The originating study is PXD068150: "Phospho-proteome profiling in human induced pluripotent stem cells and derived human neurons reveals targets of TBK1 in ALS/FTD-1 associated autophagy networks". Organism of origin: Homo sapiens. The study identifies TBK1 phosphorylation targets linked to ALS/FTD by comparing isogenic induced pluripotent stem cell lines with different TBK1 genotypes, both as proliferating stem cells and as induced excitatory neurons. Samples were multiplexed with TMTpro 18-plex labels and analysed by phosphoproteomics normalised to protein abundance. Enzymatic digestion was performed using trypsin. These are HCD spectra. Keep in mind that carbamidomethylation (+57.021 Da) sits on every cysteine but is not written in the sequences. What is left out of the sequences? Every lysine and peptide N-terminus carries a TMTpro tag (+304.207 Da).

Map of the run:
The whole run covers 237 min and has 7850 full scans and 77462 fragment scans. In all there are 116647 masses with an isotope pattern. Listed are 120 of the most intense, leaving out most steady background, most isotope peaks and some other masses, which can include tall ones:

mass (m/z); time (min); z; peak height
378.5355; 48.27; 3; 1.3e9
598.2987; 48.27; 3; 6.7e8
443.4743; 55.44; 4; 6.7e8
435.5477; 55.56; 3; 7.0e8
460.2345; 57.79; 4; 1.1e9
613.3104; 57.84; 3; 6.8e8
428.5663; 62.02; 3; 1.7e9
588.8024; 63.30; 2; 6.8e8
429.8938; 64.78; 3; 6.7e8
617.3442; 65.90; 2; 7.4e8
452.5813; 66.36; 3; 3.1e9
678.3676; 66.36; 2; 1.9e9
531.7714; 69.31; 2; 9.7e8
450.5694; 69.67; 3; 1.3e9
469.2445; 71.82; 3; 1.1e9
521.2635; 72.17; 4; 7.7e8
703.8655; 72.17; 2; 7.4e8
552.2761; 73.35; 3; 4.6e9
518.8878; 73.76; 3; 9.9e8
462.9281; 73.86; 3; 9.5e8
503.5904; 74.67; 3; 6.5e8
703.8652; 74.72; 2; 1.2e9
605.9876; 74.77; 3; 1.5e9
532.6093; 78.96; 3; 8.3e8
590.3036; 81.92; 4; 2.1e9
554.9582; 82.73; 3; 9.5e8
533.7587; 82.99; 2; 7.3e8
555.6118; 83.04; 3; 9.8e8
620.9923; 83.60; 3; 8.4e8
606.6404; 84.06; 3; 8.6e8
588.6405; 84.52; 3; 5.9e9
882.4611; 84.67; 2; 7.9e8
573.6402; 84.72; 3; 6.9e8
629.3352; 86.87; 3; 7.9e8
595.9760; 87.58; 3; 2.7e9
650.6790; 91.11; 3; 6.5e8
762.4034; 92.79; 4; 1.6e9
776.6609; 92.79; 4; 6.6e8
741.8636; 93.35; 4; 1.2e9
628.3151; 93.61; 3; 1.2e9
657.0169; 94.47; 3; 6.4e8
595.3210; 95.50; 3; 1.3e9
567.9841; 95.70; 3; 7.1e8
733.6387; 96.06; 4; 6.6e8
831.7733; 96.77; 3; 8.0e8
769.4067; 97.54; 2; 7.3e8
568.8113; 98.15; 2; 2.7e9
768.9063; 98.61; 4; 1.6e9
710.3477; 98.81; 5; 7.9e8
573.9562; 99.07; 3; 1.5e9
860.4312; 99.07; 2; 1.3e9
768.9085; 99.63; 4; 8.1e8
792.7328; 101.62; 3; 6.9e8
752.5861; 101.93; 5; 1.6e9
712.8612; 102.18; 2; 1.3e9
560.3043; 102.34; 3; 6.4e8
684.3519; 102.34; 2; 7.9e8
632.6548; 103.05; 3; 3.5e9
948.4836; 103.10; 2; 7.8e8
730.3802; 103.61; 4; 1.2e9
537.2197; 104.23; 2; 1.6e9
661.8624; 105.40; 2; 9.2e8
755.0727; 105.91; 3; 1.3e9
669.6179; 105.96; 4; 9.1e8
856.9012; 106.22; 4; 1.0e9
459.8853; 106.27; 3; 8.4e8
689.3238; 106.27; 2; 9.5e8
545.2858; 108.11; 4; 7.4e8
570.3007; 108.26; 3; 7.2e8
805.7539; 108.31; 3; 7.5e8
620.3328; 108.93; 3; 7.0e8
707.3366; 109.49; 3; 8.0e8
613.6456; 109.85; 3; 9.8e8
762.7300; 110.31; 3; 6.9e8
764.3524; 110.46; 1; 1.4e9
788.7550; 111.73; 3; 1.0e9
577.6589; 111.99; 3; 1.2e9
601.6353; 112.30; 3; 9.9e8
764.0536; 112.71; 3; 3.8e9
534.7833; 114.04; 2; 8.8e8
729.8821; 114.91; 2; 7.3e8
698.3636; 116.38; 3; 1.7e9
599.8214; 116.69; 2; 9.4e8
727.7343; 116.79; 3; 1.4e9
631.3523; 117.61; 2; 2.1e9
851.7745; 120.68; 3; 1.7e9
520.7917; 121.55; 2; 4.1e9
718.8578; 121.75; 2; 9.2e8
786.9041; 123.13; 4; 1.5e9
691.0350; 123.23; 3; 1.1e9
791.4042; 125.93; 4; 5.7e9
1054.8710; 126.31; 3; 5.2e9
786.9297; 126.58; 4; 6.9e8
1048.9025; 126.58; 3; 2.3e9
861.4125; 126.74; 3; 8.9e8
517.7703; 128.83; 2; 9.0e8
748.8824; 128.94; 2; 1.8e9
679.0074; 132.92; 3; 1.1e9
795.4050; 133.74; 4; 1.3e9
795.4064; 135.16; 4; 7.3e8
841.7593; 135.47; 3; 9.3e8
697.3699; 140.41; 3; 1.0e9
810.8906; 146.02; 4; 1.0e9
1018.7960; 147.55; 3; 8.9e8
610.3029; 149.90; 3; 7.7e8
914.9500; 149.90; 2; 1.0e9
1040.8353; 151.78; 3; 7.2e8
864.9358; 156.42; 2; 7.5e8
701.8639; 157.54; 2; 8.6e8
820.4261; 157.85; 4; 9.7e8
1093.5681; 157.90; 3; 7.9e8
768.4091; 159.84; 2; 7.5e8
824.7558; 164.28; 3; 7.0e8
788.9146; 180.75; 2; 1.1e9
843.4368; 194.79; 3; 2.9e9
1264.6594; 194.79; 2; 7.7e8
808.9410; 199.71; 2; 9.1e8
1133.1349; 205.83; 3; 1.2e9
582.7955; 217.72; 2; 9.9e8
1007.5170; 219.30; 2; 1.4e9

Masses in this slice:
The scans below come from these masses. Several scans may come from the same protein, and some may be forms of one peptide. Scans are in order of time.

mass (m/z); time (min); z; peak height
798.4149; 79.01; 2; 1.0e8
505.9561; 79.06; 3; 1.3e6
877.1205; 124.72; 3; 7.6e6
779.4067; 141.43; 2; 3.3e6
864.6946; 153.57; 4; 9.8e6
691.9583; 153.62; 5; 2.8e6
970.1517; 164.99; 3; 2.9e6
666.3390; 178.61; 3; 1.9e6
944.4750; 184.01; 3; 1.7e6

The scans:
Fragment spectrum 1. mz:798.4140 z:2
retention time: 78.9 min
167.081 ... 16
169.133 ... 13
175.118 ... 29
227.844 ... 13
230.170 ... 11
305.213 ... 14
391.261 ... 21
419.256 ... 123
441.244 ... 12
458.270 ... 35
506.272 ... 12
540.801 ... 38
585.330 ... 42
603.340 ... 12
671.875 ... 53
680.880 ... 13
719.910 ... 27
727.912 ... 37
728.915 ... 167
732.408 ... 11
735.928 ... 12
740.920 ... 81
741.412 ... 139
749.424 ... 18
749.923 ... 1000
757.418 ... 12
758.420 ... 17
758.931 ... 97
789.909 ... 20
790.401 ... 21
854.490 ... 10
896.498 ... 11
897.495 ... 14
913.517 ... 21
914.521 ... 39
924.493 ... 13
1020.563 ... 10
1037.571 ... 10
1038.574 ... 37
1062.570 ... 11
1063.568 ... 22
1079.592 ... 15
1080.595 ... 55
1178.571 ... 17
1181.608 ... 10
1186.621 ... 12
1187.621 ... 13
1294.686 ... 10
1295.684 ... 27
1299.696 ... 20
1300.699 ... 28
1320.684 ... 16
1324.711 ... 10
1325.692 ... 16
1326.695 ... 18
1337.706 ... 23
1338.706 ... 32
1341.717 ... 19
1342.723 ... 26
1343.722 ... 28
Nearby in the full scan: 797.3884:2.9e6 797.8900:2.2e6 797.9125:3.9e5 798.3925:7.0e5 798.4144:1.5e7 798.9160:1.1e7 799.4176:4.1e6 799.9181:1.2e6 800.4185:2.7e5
Potential peptides: {"NPS[Phospho]PTTRPVSR": "probable"}
Identified fragments: b_1+ = 419.256, b_3-H3PO4+ = 585.330, y_4+ = 458.270, y_1+ = 175.118, a_1+ = 391.261, y_8+ = 913.517, precursor-NH3++ = 789.909, precursor-H3PO4++ = 749.424, y_10-H3PO4+ = 1079.592, intact tag = 305.213, y_4-NH3+ = 441.244, y_8-NH3+ = 896.498

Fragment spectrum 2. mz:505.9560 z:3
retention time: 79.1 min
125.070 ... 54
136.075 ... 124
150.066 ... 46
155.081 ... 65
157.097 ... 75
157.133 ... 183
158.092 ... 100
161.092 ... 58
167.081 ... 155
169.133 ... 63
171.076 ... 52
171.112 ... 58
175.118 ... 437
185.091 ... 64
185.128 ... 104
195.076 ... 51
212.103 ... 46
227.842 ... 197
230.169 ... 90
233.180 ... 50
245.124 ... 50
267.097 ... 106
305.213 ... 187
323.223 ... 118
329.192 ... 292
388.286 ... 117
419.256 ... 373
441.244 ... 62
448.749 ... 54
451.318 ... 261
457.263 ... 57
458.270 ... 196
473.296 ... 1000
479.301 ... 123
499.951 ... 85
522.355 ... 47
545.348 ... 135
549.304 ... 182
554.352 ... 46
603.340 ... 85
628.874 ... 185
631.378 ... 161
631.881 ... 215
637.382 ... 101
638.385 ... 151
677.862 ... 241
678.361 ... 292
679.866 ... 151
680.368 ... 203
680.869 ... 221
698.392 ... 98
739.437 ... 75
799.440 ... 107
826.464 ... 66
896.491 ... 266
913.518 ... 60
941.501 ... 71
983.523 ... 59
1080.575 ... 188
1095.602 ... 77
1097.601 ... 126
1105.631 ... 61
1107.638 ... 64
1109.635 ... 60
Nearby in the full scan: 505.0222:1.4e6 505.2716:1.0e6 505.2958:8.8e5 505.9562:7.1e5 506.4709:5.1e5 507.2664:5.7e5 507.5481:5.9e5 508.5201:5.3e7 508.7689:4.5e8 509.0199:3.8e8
Compared with scan 1, this peptide measures about 79.97 Da lighter. Shared peaks include scan 1's b_1+, y_1+, y_4+ and y_8+.
Potential peptides: {"NPSPTTRPVSR": "probable"}
Identified fragments: y_1+ = 175.118, b_1+ = 419.256, y_8-NH3+ = 896.491, y_4+ = 458.270, y_10-NH3+ = 1080.575, intact tag = 305.213, y_10++ = 549.304, y_10+ = 1097.601, y_7-NH3+ = 799.440, y_1-NH3+ = 158.092, y_6-NH3+ = 698.392, b_3+ = 603.340, precursor-H2O+++ = 499.951, y_4-NH3+ = 441.244, y_8+ = 913.518, y_9-NH3+ = 983.523, y_8++ = 457.263, y_8-NH3++ = 448.749, y_2-NH3+ = 245.124

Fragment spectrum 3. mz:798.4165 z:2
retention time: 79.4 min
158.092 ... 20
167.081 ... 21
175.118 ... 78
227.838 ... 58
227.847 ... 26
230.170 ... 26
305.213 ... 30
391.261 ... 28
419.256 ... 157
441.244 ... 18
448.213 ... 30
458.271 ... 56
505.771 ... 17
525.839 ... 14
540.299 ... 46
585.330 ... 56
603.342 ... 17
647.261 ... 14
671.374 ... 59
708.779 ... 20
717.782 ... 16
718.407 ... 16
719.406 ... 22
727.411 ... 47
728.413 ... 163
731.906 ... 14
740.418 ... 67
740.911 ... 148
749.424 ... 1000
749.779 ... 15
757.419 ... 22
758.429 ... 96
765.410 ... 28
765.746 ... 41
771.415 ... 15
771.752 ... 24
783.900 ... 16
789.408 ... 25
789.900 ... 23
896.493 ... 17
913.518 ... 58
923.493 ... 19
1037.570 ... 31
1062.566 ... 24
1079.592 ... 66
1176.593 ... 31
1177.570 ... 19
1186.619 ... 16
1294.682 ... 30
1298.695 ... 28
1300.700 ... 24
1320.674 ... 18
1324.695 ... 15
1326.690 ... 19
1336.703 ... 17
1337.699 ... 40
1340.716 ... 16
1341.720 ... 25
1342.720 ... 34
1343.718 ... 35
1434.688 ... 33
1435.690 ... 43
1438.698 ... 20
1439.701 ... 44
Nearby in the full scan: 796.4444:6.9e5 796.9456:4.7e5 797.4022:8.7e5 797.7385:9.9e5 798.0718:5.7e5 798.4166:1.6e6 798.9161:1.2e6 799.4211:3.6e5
Same precursor as scan 1. Shared peaks include that scan's b_1+, y_1+, y_4+ and y_8+.
Potential peptides: {"NPS[Phospho]PTTRPVSR": "probable"}
Identified fragments: precursor-H3PO4++ = 749.424, b_1+ = 419.256, y_1+ = 175.118, y_10-H3PO4+ = 1079.592, y_8+ = 913.518, y_4+ = 458.271, b_3-H3PO4+ = 585.330, y_10-H3PO4++ = 540.299, intact tag = 305.213, a_1+ = 391.261, precursor-H2O++ = 789.408, precursor-NH3++ = 789.900, y_1-NH3+ = 158.092, y_10+ = 1177.570, y_4-NH3+ = 441.244, y_8-NH3+ = 896.493

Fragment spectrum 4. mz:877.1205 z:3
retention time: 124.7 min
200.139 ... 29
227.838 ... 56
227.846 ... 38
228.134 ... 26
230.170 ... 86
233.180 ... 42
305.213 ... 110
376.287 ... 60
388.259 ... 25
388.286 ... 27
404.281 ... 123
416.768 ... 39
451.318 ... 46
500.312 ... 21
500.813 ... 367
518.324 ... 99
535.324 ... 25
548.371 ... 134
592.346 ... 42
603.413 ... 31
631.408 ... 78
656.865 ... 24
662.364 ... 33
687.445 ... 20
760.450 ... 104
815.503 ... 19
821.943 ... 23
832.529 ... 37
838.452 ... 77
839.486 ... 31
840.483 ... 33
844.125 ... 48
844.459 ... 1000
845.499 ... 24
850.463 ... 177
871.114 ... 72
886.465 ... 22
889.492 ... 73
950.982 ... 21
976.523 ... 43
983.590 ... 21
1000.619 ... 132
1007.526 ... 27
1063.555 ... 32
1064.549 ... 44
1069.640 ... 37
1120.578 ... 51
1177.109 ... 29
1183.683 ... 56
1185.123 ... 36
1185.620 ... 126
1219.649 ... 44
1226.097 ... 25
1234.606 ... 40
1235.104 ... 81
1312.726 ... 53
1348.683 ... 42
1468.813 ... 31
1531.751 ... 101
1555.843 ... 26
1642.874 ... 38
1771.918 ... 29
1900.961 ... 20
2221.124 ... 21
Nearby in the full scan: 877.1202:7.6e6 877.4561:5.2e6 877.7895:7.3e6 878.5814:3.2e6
Potential peptides: {"VNLEESSGVENS[Phospho]PAGARPK": "confident"}
Identified fragments: precursor-H3PO4+++ = 844.459, y_7++ = 500.813, y_2+ = 548.371, y_7+ = 1000.619, b_1+ = 404.281, intact tag = 305.213, b_4+ = 760.450, b_12-H3PO4+ = 1531.751, b_2+ = 518.324, b_3+ = 631.408, b_5+ = 889.492, precursor-H2O+++ = 871.114, a_1+ = 376.287, y_9-H3PO4+ = 1183.683, y_10-H3PO4+ = 1312.726, b_8+ = 1120.578, y_1+ = 451.318, y_18-H3PO4++ = 1064.549, b_9+ = 1219.649, b_6+ = 976.523, y_9-H3PO4++ = 592.346, b_10+ = 1348.683, y_5++ = 416.768, y_14-H3PO4+ = 1642.874, y_5+ = 832.529, y_8-H3PO4+ = 1069.640, b_7+ = 1063.555, a_3+ = 603.413, y_12-H3PO4+ = 1468.813, y_15-H3PO4+ = 1771.918, internal-NL-CO = 200.139, y_17-H3PO4++ = 1007.526, internal-NL = 228.134, y_13-H3PO4+ = 1555.843, y_8-H3PO4++ = 535.324, y_4++ = 388.259, y_10-H3PO4++ = 656.865, y_14-H3PO4++ = 821.943, y_15-H3PO4++ = 886.465, b_2-H2O+ = 500.312, y_16-H3PO4++ = 950.982, y_7-NH3+ = 983.590, y_16-H3PO4+ = 1900.961, y_3-NH3+ = 687.445, y_5-NH3+ = 815.503

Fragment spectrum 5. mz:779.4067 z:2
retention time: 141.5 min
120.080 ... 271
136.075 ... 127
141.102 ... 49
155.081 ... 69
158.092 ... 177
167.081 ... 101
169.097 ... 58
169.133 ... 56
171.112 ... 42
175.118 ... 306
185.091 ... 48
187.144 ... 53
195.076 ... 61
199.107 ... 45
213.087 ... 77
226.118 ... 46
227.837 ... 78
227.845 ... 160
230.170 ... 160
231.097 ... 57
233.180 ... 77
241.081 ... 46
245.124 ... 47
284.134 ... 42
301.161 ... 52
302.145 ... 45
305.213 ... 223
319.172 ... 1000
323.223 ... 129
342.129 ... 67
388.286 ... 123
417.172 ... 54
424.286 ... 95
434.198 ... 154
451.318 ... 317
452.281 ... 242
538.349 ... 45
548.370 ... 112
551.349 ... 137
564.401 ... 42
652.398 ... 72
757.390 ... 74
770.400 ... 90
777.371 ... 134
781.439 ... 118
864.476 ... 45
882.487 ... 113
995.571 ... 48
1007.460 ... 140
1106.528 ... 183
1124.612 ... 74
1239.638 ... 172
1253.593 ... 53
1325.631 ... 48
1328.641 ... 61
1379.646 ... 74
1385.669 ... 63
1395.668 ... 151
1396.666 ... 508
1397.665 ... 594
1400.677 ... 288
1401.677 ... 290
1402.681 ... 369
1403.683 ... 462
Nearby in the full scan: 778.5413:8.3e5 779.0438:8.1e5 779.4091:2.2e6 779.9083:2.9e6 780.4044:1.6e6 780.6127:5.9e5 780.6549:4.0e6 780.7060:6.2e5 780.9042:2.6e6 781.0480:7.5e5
Potential peptides: {"FVTETLEDGSR": "confident"}
Identified fragments: y_3+ = 319.172, y_1+ = 175.118, F immonium = 120.080, b_1+ = 452.281, intact tag = 305.213, y_10+ = 1106.528, y_1-NH3+ = 158.092, b_8+ = 1239.638, y_4+ = 434.198, y_9+ = 1007.460, b_2+ = 551.349, y_7+ = 777.371, b_4+ = 781.439, b_5+ = 882.487, a_1+ = 424.286, precursor-H2O++ = 770.400, internal-TE-H2O = 213.087, b_7+ = 1124.612, b_3+ = 652.398, internal-TE = 231.097, y_4-NH3+ = 417.172, y_3-H2O+ = 301.161, b_6+ = 995.571, y_2-NH3+ = 245.124, y_3-NH3+ = 302.145, b_5-H2O+ = 864.476

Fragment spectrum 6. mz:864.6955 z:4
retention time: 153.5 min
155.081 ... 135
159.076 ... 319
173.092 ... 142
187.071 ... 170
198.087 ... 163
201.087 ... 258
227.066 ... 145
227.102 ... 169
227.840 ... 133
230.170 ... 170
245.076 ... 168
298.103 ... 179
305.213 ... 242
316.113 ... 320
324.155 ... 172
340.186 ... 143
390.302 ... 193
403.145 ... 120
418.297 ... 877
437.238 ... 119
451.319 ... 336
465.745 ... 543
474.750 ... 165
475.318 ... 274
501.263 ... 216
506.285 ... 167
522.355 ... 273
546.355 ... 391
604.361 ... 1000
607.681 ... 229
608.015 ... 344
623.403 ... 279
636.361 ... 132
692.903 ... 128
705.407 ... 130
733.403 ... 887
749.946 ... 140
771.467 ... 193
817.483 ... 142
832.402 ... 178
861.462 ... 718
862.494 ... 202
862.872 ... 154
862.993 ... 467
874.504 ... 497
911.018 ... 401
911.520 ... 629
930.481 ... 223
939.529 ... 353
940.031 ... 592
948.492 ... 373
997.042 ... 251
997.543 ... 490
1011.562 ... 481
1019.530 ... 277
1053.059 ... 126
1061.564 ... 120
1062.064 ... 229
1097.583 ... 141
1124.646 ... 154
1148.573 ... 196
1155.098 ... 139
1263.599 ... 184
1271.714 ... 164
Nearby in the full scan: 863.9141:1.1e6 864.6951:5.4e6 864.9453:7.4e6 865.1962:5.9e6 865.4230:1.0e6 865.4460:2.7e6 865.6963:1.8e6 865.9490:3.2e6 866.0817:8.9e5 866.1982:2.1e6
Potential peptides: {"IGEEQSAEDAEDGPPELLFIHGGHTAK": "confident"}
Identified fragments: b_3+ = 604.361, b_4+ = 733.403, b_1+ = 418.297, b_5+ = 861.462, y_14++ M+1 = 911.520, y_15++ M+1 = 940.031, y_6+ = 874.504, y_16++ M+1 = 997.543, y_7+ = 1011.562, y_14++ = 911.018, b_6+ = 948.492, y_15++ = 939.529, y_14+++ M+1 = 608.015, y_1+ = 451.319, internal-GEE = 316.113, internal-SA = 159.076, y_3+ = 623.403, b_7+ = 1019.530, b_2+ = 475.318, y_2+ = 522.355, internal-AE = 201.087, y_16++ = 997.042, intact tag = 305.213, y_17++ M+1 = 1062.064, y_14+++ = 607.681, b_6-H2O+ = 930.481, y_13++ = 862.494, b_8+ = 1148.573, a_1+ = 390.302, b_9+ = 1263.599, internal-GEE-H2O = 298.103, internal-PPE = 324.155, internal-GE = 187.071, internal-PE = 227.102, internal-ED = 245.076, y_7++ = 506.285, y_9+ = 1271.714, y_8+ = 1124.646, internal-ED-H2O = 227.066, internal-PEL = 340.186, y_5+ = 817.483, internal-TA = 173.092, internal-GP = 155.081, y_9++ = 636.361, a_4+ = 705.407, y_10++ = 692.903, y_17-NH3++ = 1053.059, y_17++ = 1061.564, internal-SAED = 403.145, internal-PPEL = 437.238

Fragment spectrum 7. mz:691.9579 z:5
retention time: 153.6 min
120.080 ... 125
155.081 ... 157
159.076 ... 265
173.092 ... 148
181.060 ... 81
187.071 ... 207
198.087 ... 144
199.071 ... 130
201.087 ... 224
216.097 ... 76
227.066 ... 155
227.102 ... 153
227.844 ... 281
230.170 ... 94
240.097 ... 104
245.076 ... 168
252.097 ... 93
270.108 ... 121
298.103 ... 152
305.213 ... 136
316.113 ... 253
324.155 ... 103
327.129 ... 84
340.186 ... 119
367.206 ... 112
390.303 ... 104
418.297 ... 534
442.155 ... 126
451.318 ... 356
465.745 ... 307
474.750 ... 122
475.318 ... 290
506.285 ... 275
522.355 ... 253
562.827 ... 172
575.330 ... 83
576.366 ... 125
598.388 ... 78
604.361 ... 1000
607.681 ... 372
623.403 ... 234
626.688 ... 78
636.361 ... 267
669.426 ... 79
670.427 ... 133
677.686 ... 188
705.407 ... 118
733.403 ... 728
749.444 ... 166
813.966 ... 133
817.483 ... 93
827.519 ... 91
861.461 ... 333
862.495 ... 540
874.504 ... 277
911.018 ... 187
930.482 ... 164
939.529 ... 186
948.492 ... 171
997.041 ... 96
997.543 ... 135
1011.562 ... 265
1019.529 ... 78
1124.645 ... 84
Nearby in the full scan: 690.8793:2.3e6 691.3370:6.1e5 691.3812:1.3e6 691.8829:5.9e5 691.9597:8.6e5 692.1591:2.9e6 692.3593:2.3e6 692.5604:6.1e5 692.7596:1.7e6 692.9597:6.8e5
Same neutral mass as scan 6, in a different charge state and at about the same time. Recurring here: scan 6's y_7++, y_8+, y_9++, y_13++, y_14++, y_14+++, y_15++ and y_16++.
Potential peptides: {"IGEEQSAEDAEDGPPELLFIHGGHTAK": "confident"}
Identified fragments: b_3+ = 604.361, b_4+ = 733.403, y_13++ = 862.495, b_1+ = 418.297, y_14+++ = 607.681, y_1+ = 451.318, b_5+ = 861.461, b_2+ = 475.318, y_6+ = 874.504, y_7++ = 506.285, y_9++ = 636.361, y_7+ = 1011.562, internal-SA = 159.076, internal-GEE = 316.113, y_2+ = 522.355, y_3+ = 623.403, internal-AE = 201.087, internal-GE = 187.071, y_14++ = 911.018, y_15++ = 939.529, y_8++ = 562.827, b_6+ = 948.492, internal-ED = 245.076, y_11++ = 749.444, b_6-H2O+ = 930.482, internal-GP = 155.081, internal-ED-H2O = 227.066, internal-PE = 227.102, internal-GEE-H2O = 298.103, internal-TA = 173.092, internal-QS-H2O = 198.087, intact tag = 305.213, y_16++ M+1 = 997.543, y_12++ = 813.966, F immonium = 120.080, a_3+ = 576.366, internal-DGP = 270.108, internal-PEL = 340.186, a_4+ = 705.407, a_1+ = 390.303, internal-PPE = 324.155, y_16++ = 997.041, y_5+ = 817.483, y_8+ = 1124.645, y_13+++ = 575.330, b_7+ = 1019.529, y_15+++ = 626.688, internal-QS = 216.097

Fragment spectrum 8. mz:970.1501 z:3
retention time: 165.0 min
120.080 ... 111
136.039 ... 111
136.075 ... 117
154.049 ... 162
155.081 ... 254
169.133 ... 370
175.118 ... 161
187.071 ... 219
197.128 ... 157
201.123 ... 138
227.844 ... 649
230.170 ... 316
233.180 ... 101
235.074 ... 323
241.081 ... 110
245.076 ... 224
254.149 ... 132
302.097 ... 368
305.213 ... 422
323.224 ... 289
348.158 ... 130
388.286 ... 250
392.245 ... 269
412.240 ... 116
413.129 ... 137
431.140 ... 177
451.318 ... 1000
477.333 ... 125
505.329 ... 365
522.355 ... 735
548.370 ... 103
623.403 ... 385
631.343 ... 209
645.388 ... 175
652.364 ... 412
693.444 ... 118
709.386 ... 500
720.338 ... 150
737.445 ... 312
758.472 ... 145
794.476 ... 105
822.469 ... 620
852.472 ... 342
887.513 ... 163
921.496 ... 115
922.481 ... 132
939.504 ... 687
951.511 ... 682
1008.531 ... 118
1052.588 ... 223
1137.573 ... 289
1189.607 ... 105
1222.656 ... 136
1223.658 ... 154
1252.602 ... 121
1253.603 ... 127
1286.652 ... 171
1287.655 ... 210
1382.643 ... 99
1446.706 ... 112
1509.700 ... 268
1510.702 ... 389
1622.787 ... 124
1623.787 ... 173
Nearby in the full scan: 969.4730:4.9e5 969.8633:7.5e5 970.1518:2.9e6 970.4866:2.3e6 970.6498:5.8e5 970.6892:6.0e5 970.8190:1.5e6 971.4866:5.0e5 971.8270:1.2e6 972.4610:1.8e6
Potential peptides: {"SIM[Oxidation]GLEGEDEGAISM[Oxidation]LSDNTAK": "confident"}
Identified fragments: y_1+ = 451.318, y_2+ = 522.355, y_6+ = 939.504, b_6+ = 951.511, b_5+ = 822.469, b_4+ = 709.386, intact tag = 305.213, b_3+ = 652.364, b_12+ M+1 = 1510.702, y_3+ = 623.403, internal-GED = 302.097, b_2+ = 505.329, y_5+ = 852.472, internal-SM[Oxidation] = 235.074, y_4+ = 737.445, b_8+ = 1137.573, b_1+ = 392.245, b_12+ = 1509.700, internal-ED = 245.076, y_7+ = 1052.588, internal-EG = 187.071, y_9+ M+1 = 1287.655, internal-EGED = 431.140, b_4-CH4SO+ = 645.388, b_13+ M+1 = 1623.787, y_9+ = 1286.652, b_6-CH4SO+ = 887.513, y_9-CH4SO+ M+1 = 1223.658, b_5-CH4SO+ = 758.472, internal-IS = 201.123, y_9-CH4SO+ = 1222.656, y_6-NH3+ = 922.481, internal-ISM[Oxidation] = 348.158, b_9+ M+1 = 1253.603, a_2+ = 477.333, b_13+ = 1622.787, b_9+ = 1252.602, b_7+ = 1008.531, y_6-H2O+ = 921.496, a_5+ = 794.476

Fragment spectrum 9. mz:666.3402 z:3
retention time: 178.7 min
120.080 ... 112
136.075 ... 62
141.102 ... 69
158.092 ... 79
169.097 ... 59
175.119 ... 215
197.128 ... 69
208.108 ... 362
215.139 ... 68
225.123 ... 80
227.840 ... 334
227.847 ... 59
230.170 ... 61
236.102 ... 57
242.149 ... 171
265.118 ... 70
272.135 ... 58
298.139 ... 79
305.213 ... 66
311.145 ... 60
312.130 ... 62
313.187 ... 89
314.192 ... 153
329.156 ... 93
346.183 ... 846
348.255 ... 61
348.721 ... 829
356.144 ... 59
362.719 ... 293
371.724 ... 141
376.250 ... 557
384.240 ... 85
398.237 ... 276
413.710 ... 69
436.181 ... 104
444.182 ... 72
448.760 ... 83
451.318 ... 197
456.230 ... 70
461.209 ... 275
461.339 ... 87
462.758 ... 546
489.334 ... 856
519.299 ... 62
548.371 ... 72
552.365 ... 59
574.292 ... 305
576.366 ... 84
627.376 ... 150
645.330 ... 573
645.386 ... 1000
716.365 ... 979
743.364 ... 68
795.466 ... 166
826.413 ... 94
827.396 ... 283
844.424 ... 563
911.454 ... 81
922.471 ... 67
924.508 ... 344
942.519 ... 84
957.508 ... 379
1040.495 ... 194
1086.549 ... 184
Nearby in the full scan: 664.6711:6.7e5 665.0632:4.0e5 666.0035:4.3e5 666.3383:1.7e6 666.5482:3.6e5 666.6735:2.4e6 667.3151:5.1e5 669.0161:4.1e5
Potential peptides: {"ALSS[Phospho]PAELQAAIDGNR": "confident"}
Identified fragments: b_4-H3PO4+ = 645.386, y_7+ = 716.365, b_2+ = 489.334, y_3+ = 346.183, y_6+ = 645.330, y_8+ = 844.424, b_1+ = 376.250, y_9+ = 957.508, y_5+ = 574.292, y_8-NH3+ = 827.396, y_4+ = 461.209, y_1+ = 175.119, b_7+ = 1040.495, y_10+ = 1086.549, internal-LQ = 242.149, y_8-H2O+ = 826.413, y_3-NH3+ = 329.156, internal-LQA = 313.187, a_2+ = 461.339, b_3+ = 576.366, b_7-H3PO4+ = 942.519, b_6+ = 911.454, y_1-NH3+ = 158.092, internal-PAE = 298.139, a_3+ = 548.371, y_4-NH3+ = 444.182, y_8-H2O++ = 413.710, internal-PA-CO = 141.102, b_4+ = 743.364, intact tag = 305.213, a_1+ = 348.255, internal-PA = 169.097, y_2-NH3+ = 272.135

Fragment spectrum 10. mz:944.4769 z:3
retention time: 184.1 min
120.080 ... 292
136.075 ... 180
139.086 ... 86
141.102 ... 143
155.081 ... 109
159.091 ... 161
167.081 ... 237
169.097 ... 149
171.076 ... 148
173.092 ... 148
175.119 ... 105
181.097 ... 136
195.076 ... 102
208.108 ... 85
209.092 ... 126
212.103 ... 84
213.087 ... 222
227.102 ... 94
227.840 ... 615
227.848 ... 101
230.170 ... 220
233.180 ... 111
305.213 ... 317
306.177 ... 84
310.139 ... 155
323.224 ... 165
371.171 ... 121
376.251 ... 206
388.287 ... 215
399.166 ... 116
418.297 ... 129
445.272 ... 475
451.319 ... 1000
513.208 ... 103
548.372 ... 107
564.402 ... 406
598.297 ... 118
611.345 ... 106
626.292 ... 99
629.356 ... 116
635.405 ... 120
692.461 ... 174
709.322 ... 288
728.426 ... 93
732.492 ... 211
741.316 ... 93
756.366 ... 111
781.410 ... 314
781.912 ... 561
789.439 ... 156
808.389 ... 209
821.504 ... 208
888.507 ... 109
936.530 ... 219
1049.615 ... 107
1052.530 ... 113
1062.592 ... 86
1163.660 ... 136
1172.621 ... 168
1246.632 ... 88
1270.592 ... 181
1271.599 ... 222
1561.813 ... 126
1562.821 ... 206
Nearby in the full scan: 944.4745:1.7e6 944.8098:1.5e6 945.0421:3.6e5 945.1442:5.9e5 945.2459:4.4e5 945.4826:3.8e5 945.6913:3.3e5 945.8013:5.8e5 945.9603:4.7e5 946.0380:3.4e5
Potential peptides: {"AS[Phospho]PSVSTAGQPN[Deamidated]WNLDEQLK": "probable"}
Identified fragments: y_1+ = 451.319, y_10++ M+1 = 781.912, b_2-H3PO4+ = 445.272, y_2+ = 564.402, intact tag = 305.213, y_10++ = 781.410, b_4-H2O+ = 709.322, b_10+ M+1 = 1271.599, y_5+ = 936.530, b_5-H2O+ = 808.389, y_4+ = 821.504, b_1+ = 376.251, y_10+ M+1 = 1562.821, b_10+ = 1270.592, y_3+ = 692.461, b_10-H3PO4+ = 1172.621, W immonium = 159.091, y_7+ = 1163.660, y_10+ = 1561.813, b_4-H3PO4+ = 629.356, internal-PN[Deamidated]W = 399.166, y_6+ = 1049.615, internal-PN[Deamidated]WN = 513.208, internal-PN[Deamidated]WNL = 626.292, internal-PN[Deamidated]WNLD = 741.316, b_5-H3PO4+ = 728.426

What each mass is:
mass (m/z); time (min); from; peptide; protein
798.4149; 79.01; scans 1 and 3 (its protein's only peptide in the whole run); NPS[Phospho]PTTRPVSR; CIZ1 (rests on one peptide)
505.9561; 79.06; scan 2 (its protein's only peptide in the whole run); NPSPTTRPVSR; CIZ1 (rests on one peptide)
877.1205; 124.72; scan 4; VNLEESSGVENS[Phospho]PAGARPK; SCFD1
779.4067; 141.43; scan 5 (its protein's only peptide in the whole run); FVTETLEDGSR; TEX10 (rests on one peptide)
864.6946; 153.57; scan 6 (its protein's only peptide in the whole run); IGEEQSAEDAEDGPPELLFIHGGHTAK; RBBP7 (rests on one peptide)
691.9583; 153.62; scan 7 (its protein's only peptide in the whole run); IGEEQSAEDAEDGPPELLFIHGGHTAK; RBBP7 (rests on one peptide)
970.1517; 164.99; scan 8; SIM[Oxidation]GLEGEDEGAISM[Oxidation]LSDNTAK; SCFD1
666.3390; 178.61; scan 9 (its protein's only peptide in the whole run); ALSS[Phospho]PAELQAAIDGNR; ARID3B (rests on one peptide)
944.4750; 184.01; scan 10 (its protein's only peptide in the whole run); AS[Phospho]PSVSTAGQPN[Deamidated]WNLDEQLK; ARID3B (rests on one peptide)

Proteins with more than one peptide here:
- Scans 4 and 8: 2 peptides of Sec1 family domain-containing protein 1 (SCFD1, Q8WVM8). These scans cover residues 292-310 and 360-381 of its 642 residues.
- Scans 9 and 10: 2 peptides of AT-rich interactive domain-containing protein 3B (ARID3B, Q8IVW6). These scans cover residues 164-183 and 308-323 of its 561 residues.